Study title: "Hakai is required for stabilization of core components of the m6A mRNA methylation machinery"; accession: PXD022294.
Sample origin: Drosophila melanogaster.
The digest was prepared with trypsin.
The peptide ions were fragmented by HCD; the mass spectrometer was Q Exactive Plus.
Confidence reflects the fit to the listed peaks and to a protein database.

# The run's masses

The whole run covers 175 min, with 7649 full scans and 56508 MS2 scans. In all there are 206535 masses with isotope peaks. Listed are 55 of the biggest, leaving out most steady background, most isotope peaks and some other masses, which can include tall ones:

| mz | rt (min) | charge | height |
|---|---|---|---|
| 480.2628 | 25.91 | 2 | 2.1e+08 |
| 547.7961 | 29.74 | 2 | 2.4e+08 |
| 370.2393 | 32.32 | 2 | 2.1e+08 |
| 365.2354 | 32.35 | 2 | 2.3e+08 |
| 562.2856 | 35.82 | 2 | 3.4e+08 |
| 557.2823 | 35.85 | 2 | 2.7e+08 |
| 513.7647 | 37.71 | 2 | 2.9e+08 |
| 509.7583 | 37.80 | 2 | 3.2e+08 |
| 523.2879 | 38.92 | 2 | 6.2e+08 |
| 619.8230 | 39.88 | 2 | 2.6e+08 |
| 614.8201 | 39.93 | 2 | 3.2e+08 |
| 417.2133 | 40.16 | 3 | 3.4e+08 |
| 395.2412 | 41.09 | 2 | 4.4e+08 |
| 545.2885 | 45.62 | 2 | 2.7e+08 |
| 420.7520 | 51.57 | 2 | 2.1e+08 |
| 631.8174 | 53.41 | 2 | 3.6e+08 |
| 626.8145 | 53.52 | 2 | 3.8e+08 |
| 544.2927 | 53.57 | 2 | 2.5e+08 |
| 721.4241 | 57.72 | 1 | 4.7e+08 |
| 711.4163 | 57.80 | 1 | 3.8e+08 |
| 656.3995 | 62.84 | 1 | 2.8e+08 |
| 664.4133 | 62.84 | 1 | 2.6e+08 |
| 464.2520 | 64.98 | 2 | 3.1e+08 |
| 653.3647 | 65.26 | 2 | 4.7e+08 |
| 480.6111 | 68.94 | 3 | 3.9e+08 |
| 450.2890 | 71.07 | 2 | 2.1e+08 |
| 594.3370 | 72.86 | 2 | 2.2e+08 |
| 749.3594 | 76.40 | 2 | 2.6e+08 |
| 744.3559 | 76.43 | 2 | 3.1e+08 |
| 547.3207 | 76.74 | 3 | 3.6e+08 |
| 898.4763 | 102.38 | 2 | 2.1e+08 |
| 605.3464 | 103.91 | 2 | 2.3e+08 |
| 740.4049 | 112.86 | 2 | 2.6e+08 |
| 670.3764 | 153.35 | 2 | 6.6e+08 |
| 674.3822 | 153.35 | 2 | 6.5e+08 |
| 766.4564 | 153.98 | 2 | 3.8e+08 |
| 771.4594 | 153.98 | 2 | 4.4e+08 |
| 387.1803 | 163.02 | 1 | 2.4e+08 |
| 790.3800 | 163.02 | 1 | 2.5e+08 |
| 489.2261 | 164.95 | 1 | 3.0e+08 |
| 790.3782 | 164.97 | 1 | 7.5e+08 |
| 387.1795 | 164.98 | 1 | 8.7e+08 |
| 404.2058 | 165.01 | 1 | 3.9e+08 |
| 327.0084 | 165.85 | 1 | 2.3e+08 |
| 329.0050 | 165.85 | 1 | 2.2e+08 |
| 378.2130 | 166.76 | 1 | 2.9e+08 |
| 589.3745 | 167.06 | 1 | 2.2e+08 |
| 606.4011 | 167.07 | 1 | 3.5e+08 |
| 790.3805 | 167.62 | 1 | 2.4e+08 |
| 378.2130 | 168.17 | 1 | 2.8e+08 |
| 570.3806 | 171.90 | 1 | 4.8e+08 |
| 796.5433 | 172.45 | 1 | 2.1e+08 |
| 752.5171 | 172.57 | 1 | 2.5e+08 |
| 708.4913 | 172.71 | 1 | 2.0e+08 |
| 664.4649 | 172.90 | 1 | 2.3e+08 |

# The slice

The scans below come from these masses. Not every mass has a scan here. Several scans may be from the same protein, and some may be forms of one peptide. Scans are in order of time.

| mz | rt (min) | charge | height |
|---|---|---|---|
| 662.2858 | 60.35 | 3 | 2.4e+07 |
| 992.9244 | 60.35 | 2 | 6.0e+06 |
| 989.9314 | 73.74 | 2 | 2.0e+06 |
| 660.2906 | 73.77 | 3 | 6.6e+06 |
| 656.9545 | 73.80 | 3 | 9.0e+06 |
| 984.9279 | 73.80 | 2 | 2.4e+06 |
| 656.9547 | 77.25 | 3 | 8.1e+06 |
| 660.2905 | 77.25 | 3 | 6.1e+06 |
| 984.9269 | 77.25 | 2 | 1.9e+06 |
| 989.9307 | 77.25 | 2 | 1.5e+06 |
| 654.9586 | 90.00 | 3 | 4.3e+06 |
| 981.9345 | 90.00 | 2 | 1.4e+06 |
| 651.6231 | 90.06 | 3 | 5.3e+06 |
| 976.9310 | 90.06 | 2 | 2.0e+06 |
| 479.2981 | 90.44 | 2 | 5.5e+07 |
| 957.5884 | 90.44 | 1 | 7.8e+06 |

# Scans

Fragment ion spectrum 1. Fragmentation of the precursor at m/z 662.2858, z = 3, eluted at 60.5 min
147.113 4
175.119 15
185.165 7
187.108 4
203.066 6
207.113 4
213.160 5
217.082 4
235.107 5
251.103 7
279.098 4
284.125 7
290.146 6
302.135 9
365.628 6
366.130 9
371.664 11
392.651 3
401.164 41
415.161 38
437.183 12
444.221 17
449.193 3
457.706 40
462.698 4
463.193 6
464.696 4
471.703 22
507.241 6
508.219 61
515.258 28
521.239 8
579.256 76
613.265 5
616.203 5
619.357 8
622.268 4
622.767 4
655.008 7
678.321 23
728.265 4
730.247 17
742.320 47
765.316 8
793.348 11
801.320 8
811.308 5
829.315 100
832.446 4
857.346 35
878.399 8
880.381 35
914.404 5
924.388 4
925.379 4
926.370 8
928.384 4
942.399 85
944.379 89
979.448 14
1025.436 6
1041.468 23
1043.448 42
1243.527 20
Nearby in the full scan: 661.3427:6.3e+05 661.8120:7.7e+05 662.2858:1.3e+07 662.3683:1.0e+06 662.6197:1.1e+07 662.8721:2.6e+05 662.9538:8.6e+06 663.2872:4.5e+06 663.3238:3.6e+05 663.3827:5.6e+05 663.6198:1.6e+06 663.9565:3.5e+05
Peaks accounted for: 175.119 [y1], 290.146 [y2], 437.183 [y3], 508.219 [y4], 579.256 [y5], 742.320 [y6], 371.664 [y6^2], 857.346 [y7], 944.379 [y8], 1043.448 [y9], 217.082 [b2], 616.203 [b5], 730.247 [b6], 365.628 [b6^2], 829.315 [b7], 415.161 [b7^2], 942.399 [b8], 471.703 [b8^2], 1041.468 [b9], 521.239 [b9^2], 1243.527 [b11], 622.268 [b11^2], 444.221 [y4-64], 515.258 [y5-64], 678.321 [y6-64], 793.348 [y7-64], 880.381 [y8-64], 926.370 [y8-18], 979.448 [y9-64], 1025.436 [y9-18], 765.316 [b7-64], 811.308 [b7-18], 878.399 [b8-64], 924.388 [b8-18], 925.379 [b8-17], 462.698 [b8-18^2], 463.193 [b8-17^2], 613.265 [b11-18^2], 801.320 [a7], 914.404 [a8], 185.165 [int(VI-28)], 187.108 [int(VS)], 203.066 [int(SD)], 207.113 [int(YA-28)], 213.160 [int(VI)], 235.107 [int(YA)], 251.103 [int(DY-28)], 279.098 [int(DY)], 284.125 [int(VSD-18)], 302.135 [int(VSD)], 366.130 [int(SDY)], 622.767 [b11^2 M+1]
Suggested sequence: TDM[+15.9949]DHNVIVSDYAAM[+15.9949]DR 99%

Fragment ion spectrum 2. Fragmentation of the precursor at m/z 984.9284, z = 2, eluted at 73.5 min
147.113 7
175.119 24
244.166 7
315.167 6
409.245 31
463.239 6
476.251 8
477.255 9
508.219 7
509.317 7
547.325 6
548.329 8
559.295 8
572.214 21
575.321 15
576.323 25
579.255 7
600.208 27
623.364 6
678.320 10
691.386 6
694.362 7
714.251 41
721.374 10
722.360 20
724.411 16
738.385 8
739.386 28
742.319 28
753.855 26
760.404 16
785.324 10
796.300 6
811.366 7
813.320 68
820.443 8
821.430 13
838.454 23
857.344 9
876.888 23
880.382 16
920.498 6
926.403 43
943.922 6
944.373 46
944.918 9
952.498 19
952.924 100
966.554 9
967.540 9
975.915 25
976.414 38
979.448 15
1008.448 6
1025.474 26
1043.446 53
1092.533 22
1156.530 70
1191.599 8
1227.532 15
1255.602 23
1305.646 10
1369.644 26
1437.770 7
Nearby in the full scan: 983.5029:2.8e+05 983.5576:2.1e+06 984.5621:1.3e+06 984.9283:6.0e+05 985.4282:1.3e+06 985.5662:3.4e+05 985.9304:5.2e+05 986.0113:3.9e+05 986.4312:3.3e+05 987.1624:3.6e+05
Relative to scan 1, the neutral mass is about 15.99 Da lighter. Recurring here: scan 1's y1, y4, y5, y6, y7, y8 and y9. Moved by the same mass: scan 1's b5 to 600.208, b6 to 714.251, b7 to 813.320, b8 to 926.403, b9 to 1025.474.
Peaks accounted for: 175.119 [y1], 508.219 [y4], 579.255 [y5], 742.319 [y6], 857.344 [y7], 944.373 [y8], 1043.446 [y9], 1156.530 [y10], 1255.602 [y11], 1369.644 [y12], 753.855 [y13^2], 811.366 [y14^2], 876.888 [y15^2], 600.208 [b5], 714.251 [b6], 813.320 [b7], 926.403 [b8], 1025.474 [b9], 1227.532 [b11], 678.320 [y6-64], 880.382 [y8-64], 979.448 [y9-64], 1092.533 [y10-64], 1191.599 [y11-64], 1305.646 [y12-64], 796.300 [b7-17], 1008.448 [b9-17], 572.214 [a5], 785.324 [a7], 952.924 [precursor-64^2], 975.915 [precursor-18^2], 976.414 [precursor-17^2]
Suggested sequence: TDMDHNVIVSDYAAM[+15.9949]DR 99%

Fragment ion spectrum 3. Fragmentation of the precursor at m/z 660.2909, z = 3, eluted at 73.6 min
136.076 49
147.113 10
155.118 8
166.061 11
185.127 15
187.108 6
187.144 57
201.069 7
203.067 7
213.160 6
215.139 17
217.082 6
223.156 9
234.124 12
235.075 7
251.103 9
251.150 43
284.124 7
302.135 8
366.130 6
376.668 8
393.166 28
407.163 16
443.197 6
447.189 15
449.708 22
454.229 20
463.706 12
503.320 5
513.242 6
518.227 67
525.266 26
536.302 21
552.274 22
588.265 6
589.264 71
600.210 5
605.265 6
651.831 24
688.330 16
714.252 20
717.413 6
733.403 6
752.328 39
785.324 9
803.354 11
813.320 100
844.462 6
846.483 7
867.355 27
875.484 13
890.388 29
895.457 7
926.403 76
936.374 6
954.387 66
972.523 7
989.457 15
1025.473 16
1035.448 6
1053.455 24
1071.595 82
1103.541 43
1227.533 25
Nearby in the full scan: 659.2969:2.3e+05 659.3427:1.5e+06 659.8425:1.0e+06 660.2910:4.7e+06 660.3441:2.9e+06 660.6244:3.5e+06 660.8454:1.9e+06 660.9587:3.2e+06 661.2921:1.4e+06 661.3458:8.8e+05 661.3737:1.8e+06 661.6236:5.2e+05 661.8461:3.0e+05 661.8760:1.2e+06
Compared with scan 2, the neutral mass is about 10.01 Da heavier. The peaks in common include scan 2's b5, b6, b7, b8, b9 and b11. Shifted by that mass: that scan's y1 to 185.127, y4 to 518.227, y5 to 589.264, y6 to 752.328, y7 to 867.355.
Peaks accounted for: 185.127 [y1], 447.189 [y3], 518.227 [y4], 589.264 [y5], 752.328 [y6], 376.668 [y6^2], 867.355 [y7], 954.387 [y8], 1053.455 [y9], 588.265 [y15^3], 217.082 [b2], 600.210 [b5], 714.252 [b6], 813.320 [b7], 407.163 [b7^2], 926.403 [b8], 463.706 [b8^2], 1025.473 [b9], 513.242 [b9^2], 1227.533 [b11], 454.229 [y4-64], 251.103 [y4-17^2], 525.266 [y5-64], 688.330 [y6-64], 803.354 [y7-64], 890.388 [y8-64], 936.374 [y8-18], 989.457 [y9-64], 1035.448 [y9-18], 605.265 [b11-18^2], 785.324 [a7], 187.108 [int(VS)], 203.067 [int(SD)], 213.160 [int(VI)], 284.124 [int(VSD-18)], 302.135 [int(VSD)], 366.130 [int(SDY)], 136.076 [imm(Y)]
Suggested sequence: TDMDHNVIVSDYAAM[+15.9949]DR[+10.0083] 99%

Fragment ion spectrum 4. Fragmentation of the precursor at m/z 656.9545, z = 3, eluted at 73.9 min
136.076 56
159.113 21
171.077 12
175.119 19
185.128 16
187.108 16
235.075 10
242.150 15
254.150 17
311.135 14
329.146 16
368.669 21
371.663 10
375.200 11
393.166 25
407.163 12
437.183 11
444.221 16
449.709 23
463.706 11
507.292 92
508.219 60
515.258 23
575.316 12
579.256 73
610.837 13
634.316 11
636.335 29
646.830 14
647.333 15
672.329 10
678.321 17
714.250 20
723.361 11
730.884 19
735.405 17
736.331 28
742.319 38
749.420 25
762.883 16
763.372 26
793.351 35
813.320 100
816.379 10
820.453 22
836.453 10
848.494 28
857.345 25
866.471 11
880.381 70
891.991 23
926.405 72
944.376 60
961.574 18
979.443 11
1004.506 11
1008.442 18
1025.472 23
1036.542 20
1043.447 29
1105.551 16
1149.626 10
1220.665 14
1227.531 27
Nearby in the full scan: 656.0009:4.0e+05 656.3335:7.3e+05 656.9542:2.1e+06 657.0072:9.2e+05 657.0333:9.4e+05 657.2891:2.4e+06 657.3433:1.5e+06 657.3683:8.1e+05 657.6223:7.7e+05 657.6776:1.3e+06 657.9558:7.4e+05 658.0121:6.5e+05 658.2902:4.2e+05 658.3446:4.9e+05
Same neutral mass as scan 2, at another charge and at about the same time. The peaks in common include that scan's b11, y1, y4, y5, y6, y7, y8 and y9.
Peaks accounted for: 175.119 [y1], 437.183 [y3], 508.219 [y4], 579.256 [y5], 742.319 [y6], 371.663 [y6^2], 857.345 [y7], 944.376 [y8], 1043.447 [y9], 714.250 [b6], 813.320 [b7], 407.163 [b7^2], 926.405 [b8], 463.706 [b8^2], 1025.472 [b9], 1227.531 [b11], 444.221 [y4-64], 515.258 [y5-64], 678.321 [y6-64], 979.443 [y9-64], 1008.442 [b9-17], 159.113 [int(VS-28)], 187.108 [int(VS)], 136.076 [imm(Y)]
Suggested sequence: TDMDHNVIVSDYAAM[+15.9949]DR 99%
Likely co-fragmented peptide: KYLTQTLLQSGPSM[+15.9949]ETR [z=3] - 735.405 [b6], 736.331 [y6], 793.351 [y7], 848.494 [b7], 880.381 [y8], 961.574 [b8]

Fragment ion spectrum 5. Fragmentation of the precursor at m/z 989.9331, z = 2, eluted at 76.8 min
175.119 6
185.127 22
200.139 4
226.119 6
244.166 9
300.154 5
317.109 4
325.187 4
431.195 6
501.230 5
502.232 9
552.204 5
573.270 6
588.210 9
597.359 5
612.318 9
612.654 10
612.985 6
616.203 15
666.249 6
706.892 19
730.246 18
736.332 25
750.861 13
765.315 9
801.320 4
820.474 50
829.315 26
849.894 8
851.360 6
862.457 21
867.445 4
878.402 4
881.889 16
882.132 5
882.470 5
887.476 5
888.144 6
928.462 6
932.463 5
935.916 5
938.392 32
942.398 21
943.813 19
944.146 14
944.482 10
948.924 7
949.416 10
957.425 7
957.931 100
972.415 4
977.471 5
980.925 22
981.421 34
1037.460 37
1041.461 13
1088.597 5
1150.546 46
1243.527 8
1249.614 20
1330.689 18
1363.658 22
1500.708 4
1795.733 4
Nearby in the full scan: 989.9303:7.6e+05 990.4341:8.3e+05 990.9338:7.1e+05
Compared with scan 1, this peptide measures about 5.98 Da lighter. Shared peaks include scan 1's b5, b6, b7, b8, b9 and b11. Moved by the same mass: that scan's y3 to 431.195, y4 to 502.232, y5 to 573.270, y6 to 736.332, y7 to 851.360.
Peaks accounted for: 185.127 [y1], 300.154 [y2], 431.195 [y3], 502.232 [y4], 573.270 [y5], 736.332 [y6], 851.360 [y7], 938.392 [y8], 1037.460 [y9], 1150.546 [y10], 1249.614 [y11], 1363.658 [y12], 1500.708 [y13], 750.861 [y13^2], 881.889 [y15^2], 616.203 [b5], 730.246 [b6], 829.315 [b7], 942.398 [b8], 1041.461 [b9], 1243.527 [b11], 849.894 [y15-64^2], 552.204 [b5-64], 666.249 [b6-64], 765.315 [b7-64], 878.402 [b8-64], 977.471 [b9-64], 588.210 [a5], 801.320 [a7], 957.931 [precursor-64^2], 980.925 [precursor-18^2], 981.421 [precursor-17^2]
Suggested sequence: TDM[+15.9949]DHNVIVSDYAAMDR[+10.0083] 99%

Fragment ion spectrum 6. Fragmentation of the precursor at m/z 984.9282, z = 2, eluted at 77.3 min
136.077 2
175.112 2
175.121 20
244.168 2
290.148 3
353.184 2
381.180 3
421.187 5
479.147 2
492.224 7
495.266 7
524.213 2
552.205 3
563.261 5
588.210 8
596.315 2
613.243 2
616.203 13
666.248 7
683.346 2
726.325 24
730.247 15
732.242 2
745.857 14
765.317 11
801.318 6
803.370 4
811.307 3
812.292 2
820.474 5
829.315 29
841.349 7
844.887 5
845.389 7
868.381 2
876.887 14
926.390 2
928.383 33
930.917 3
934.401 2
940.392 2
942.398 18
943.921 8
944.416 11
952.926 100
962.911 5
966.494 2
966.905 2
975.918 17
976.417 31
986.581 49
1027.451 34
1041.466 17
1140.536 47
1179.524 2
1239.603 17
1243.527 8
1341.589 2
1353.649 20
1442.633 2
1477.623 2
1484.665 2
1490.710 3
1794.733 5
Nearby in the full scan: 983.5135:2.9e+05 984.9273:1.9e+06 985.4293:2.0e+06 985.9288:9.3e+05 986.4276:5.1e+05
Compared with scan 1, this peptide measures about 15.99 Da lighter. Recurring here: that scan's b5, b6, b7, b8, b9, b11, y1 and y2. Shifted by that mass: scan 1's y3 to 421.187, y4 to 492.224, y5 to 563.261, y6 to 726.325, y7 to 841.349.
Peaks accounted for: 175.121 [y1], 290.148 [y2], 421.187 [y3], 492.224 [y4], 563.261 [y5], 726.325 [y6], 841.349 [y7], 928.383 [y8], 1027.451 [y9], 1140.536 [y10], 1239.603 [y11], 1353.649 [y12], 1490.710 [y13], 745.857 [y13^2], 803.370 [y14^2], 876.887 [y15^2], 934.401 [y16^2], 479.147 [b4], 616.203 [b5], 730.247 [b6], 829.315 [b7], 942.398 [b8], 1041.466 [b9], 1243.527 [b11], 1477.623 [b13], 1794.733 [b16], 844.887 [y15-64^2], 868.381 [y15-17^2], 552.205 [b5-64], 666.248 [b6-64], 765.317 [b7-64], 811.307 [b7-18], 812.292 [b7-17], 1179.524 [b11-64], 1484.665 [b14-64], 588.210 [a5], 801.318 [a7], 952.926 [precursor-64^2], 975.918 [precursor-18^2], 976.417 [precursor-17^2], 136.077 [imm(Y)], 845.389 [y15-64^2 M+1]
Suggested sequence: TDM[+15.9949]DHNVIVSDYAAMDR 99%

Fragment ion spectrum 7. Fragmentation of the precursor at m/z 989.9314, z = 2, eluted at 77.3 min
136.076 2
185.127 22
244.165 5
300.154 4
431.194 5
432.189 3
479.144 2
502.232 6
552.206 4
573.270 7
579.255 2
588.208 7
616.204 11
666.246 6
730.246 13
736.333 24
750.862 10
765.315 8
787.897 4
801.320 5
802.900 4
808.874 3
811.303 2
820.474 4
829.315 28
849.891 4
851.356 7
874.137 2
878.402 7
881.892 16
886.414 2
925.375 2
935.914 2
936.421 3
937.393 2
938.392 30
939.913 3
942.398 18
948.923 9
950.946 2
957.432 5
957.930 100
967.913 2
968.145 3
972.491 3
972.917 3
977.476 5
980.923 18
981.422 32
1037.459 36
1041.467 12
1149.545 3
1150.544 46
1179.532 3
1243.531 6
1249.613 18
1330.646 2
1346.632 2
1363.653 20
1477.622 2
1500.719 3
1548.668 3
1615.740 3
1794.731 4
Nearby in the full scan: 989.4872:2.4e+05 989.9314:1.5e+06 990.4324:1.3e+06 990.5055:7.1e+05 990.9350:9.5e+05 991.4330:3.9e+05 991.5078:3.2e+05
The same precursor as scan 5 and at about the same time. The peaks in common include scan 5's y8, y9, y10, y11, y12, y13, y13^2 and y15^2.
Peaks accounted for: 185.127 [y1], 300.154 [y2], 431.194 [y3], 502.232 [y4], 573.270 [y5], 736.333 [y6], 851.356 [y7], 938.392 [y8], 1037.459 [y9], 1150.544 [y10], 1249.613 [y11], 1363.653 [y12], 1500.719 [y13], 750.862 [y13^2], 1615.740 [y14], 881.892 [y15^2], 479.144 [b4], 616.204 [b5], 730.246 [b6], 829.315 [b7], 942.398 [b8], 1041.467 [b9], 1243.531 [b11], 1477.622 [b13], 1548.668 [b14], 1794.731 [b16], 1346.632 [y12-17], 849.891 [y15-64^2], 552.206 [b5-64], 666.246 [b6-64], 765.315 [b7-64], 811.303 [b7-18], 878.402 [b8-64], 925.375 [b8-17], 977.476 [b9-64], 1179.532 [b11-64], 588.208 [a5], 801.320 [a7], 957.930 [precursor-64^2], 980.923 [precursor-18^2], 981.422 [precursor-17^2], 136.076 [imm(Y)]
Suggested sequence: TDM[+15.9949]DHNVIVSDYAAMDR[+10.0083] 99%

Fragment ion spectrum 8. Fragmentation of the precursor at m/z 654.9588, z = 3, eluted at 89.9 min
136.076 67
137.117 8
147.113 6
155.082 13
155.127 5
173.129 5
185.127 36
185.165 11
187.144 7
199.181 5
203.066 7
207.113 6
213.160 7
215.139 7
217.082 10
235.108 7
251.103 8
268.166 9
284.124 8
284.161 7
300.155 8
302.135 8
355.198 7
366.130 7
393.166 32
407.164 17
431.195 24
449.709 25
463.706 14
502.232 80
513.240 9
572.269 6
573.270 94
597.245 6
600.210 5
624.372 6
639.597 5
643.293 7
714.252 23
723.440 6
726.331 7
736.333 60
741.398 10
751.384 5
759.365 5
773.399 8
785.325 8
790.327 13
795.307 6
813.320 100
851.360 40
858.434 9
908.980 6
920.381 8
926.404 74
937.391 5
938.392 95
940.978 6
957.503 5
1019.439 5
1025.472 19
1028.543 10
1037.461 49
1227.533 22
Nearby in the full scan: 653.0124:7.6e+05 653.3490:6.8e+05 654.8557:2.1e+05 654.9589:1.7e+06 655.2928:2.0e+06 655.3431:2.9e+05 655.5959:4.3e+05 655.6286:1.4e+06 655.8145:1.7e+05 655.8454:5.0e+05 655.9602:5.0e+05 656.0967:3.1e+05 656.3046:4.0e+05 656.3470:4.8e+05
Relative to scan 7, this peptide measures about 15.99 Da lighter. Recurring here: that scan's y2, y3, y4, y5, y6, y7, y8 and y9. Moved by the same mass: scan 7's b5 to 600.210, b6 to 714.252, b7 to 813.320, b8 to 926.404, b9 to 1025.472.
Peaks accounted for: 185.127 [y1], 300.155 [y2], 431.195 [y3], 502.232 [y4], 573.270 [y5], 736.333 [y6], 851.360 [y7], 938.392 [y8], 1037.461 [y9], 217.082 [b2], 600.210 [b5], 714.252 [b6], 813.320 [b7], 407.164 [b7^2], 926.404 [b8], 463.706 [b8^2], 1025.472 [b9], 513.240 [b9^2], 1227.533 [b11], 920.381 [y8-18], 795.307 [b7-18], 785.325 [a7], 185.165 [int(VI-28)], 203.066 [int(SD)], 207.113 [int(YA-28)], 213.160 [int(VI)], 235.108 [int(YA)], 284.124 [int(VSD-18)], 302.135 [int(VSD)], 366.130 [int(SDY)], 136.076 [imm(Y)]
Suggested sequence: TDMDHNVIVSDYAAMDR[+10.0083] 99%

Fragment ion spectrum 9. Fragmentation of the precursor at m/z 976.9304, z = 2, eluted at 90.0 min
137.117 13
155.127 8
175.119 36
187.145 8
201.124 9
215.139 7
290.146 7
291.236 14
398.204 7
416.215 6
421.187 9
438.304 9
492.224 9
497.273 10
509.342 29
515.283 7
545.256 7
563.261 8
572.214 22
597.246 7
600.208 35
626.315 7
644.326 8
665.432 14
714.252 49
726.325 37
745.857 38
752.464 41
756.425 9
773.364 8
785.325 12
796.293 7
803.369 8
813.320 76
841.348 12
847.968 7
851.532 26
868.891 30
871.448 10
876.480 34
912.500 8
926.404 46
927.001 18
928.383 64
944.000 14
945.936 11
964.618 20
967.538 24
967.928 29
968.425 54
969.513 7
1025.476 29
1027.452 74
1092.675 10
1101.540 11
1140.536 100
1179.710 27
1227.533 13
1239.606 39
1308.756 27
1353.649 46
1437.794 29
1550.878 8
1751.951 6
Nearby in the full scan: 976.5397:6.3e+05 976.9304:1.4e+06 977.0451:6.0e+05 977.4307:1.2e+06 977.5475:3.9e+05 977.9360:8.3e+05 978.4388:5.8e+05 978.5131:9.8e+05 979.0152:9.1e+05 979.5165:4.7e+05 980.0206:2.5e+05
Compared with scan 8, this peptide measures about 10.01 Da lighter. Shared peaks include that scan's b5, b6, b7, b8, b9 and b11. Moved by the same mass: scan 8's y1 to 175.119, y2 to 290.146, y3 to 421.187, y4 to 492.224, y5 to 563.261.
Peaks accounted for: 175.119 [y1], 290.146 [y2], 421.187 [y3], 492.224 [y4], 563.261 [y5], 726.325 [y6], 841.348 [y7], 928.383 [y8], 1027.452 [y9], 1140.536 [y10], 1239.606 [y11], 1353.649 [y12], 745.857 [y13^2], 803.369 [y14^2], 868.891 [y15^2], 600.208 [b5], 714.252 [b6], 813.320 [b7], 926.404 [b8], 1025.476 [b9], 1227.533 [b11], 796.293 [b7-17], 572.214 [a5], 785.325 [a7], 967.928 [precursor-18^2], 968.425 [precursor-18^2 M+1]
Suggested sequence: TDMDHNVIVSDYAAMDR 99%

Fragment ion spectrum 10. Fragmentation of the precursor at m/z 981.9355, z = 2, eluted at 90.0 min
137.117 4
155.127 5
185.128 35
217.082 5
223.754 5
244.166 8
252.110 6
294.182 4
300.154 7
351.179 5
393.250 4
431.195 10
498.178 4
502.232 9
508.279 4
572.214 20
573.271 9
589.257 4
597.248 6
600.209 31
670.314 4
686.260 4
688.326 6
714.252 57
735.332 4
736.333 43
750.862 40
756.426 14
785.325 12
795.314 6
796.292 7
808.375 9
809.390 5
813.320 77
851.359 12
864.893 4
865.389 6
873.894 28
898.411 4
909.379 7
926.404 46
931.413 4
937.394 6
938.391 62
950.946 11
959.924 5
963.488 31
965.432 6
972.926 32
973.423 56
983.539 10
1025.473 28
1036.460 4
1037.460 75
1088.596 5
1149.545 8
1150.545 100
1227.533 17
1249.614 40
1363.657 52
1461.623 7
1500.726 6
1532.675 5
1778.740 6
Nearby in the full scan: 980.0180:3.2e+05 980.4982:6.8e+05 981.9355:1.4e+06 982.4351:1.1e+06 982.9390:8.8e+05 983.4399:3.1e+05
Same neutral mass as scan 8, in a different charge state and at about the same time. Shared peaks include scan 8's y2, y3, y4, y5, y6, y7, y8 and y9.
Peaks accounted for: 185.128 [y1], 300.154 [y2], 431.195 [y3], 502.232 [y4], 573.271 [y5], 736.333 [y6], 851.359 [y7], 938.391 [y8], 1037.460 [y9], 1150.545 [y10], 1249.614 [y11], 1363.657 [y12], 1500.726 [y13], 750.862 [y13^2], 808.375 [y14^2], 873.894 [y15^2], 931.413 [y16^2], 217.082 [b2], 600.209 [b5], 714.252 [b6], 813.320 [b7], 926.404 [b8], 1025.473 [b9], 1227.533 [b11], 1461.623 [b13], 1532.675 [b14], 1778.740 [b16], 864.893 [y15-18^2], 865.389 [y15-17^2], 795.314 [b7-18], 796.292 [b7-17], 909.379 [b8-17], 572.214 [a5], 686.260 [a6], 785.325 [a7], 898.411 [a8], 972.926 [precursor-18^2], 973.423 [precursor-17^2], 252.110 [int(HN)], 351.179 [int(HNV)], 498.178 [int(MDHN)]
Suggested sequence: TDMDHNVIVSDYAAMDR[+10.0083] 99%

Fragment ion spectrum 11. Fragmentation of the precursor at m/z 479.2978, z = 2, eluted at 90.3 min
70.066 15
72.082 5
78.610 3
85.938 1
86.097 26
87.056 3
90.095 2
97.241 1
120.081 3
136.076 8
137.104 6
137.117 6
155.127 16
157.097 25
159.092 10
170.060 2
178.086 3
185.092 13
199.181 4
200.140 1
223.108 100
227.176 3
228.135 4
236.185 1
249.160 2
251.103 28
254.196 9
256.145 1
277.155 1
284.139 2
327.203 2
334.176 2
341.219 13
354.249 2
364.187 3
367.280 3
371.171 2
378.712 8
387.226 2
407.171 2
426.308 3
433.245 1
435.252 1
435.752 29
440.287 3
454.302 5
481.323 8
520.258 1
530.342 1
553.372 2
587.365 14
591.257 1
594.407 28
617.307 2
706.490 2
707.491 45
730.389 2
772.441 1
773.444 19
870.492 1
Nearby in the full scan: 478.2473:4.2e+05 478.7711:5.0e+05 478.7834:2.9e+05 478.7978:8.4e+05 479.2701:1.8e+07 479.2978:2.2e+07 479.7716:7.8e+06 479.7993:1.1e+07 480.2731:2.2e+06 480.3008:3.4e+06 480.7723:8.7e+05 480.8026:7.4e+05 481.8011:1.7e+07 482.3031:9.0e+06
Peaks accounted for: 155.127 [y1], 254.196 [y2], 367.280 [y3], 481.323 [y4], 594.407 [y5], 707.491 [y6], 354.249 [y6^2], 251.103 [b2], 364.187 [b3], 137.117 [y1-18], 236.185 [y2-18], 223.108 [a2], 199.181 [int(IL-28)], 200.140 [int(LN-28)], 227.176 [int(IL)], 228.135 [int(LN)], 249.160 [int(YI-28)], 277.155 [int(YI)], 327.203 [int(NIV)], 341.219 [int(ILN)], 440.287 [int(LNIV)], 454.302 [int(ILNI)], 72.082 [imm(V)], 86.097 [imm(L/I)], 87.056 [imm(N)], 136.076 [imm(Y)]
Suggested sequence: SYILNIVK[+8.0142] 99%

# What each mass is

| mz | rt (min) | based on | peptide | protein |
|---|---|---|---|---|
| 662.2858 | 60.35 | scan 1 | TDM[+15.9949]DHNVIVSDYAAM[+15.9949]DR | CCT4 |
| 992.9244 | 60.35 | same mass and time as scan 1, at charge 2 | TDM[+15.9949]DHNVIVSDYAAM[+15.9949]DR | CCT4 |
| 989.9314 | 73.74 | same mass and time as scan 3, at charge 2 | TDMDHNVIVSDYAAM[+15.9949]DR[+10.0083] | CCT4 |
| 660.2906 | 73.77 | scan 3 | TDMDHNVIVSDYAAM[+15.9949]DR[+10.0083] | CCT4 |
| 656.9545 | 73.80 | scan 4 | TDMDHNVIVSDYAAM[+15.9949]DR | CCT4 |
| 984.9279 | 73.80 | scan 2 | TDMDHNVIVSDYAAM[+15.9949]DR | CCT4 |
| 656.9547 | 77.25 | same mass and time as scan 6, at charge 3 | TDM[+15.9949]DHNVIVSDYAAMDR | CCT4 |
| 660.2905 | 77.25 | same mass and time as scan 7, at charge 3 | TDM[+15.9949]DHNVIVSDYAAMDR[+10.0083] | CCT4 |
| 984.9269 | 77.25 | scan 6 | TDM[+15.9949]DHNVIVSDYAAMDR | CCT4 |
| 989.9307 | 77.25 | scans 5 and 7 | TDM[+15.9949]DHNVIVSDYAAMDR[+10.0083] | CCT4 |
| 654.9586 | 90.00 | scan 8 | TDMDHNVIVSDYAAMDR[+10.0083] | CCT4 |
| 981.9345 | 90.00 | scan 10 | TDMDHNVIVSDYAAMDR[+10.0083] | CCT4 |
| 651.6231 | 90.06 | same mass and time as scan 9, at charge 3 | TDMDHNVIVSDYAAMDR | CCT4 |
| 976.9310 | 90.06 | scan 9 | TDMDHNVIVSDYAAMDR | CCT4 |
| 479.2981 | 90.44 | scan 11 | SYILNIVK[+8.0142] | CCT4 |
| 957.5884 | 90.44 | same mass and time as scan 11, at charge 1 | SYILNIVK[+8.0142] | CCT4 |

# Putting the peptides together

- Scans 1, 2, 3, 4, 5, 6, 7, 8, 9, 10 and 11: 2 peptides of T-complex protein 1 subunit delta (CCT4, Q9VK69). These scans cover residues 252-268 and 275-282 of its 533 residues.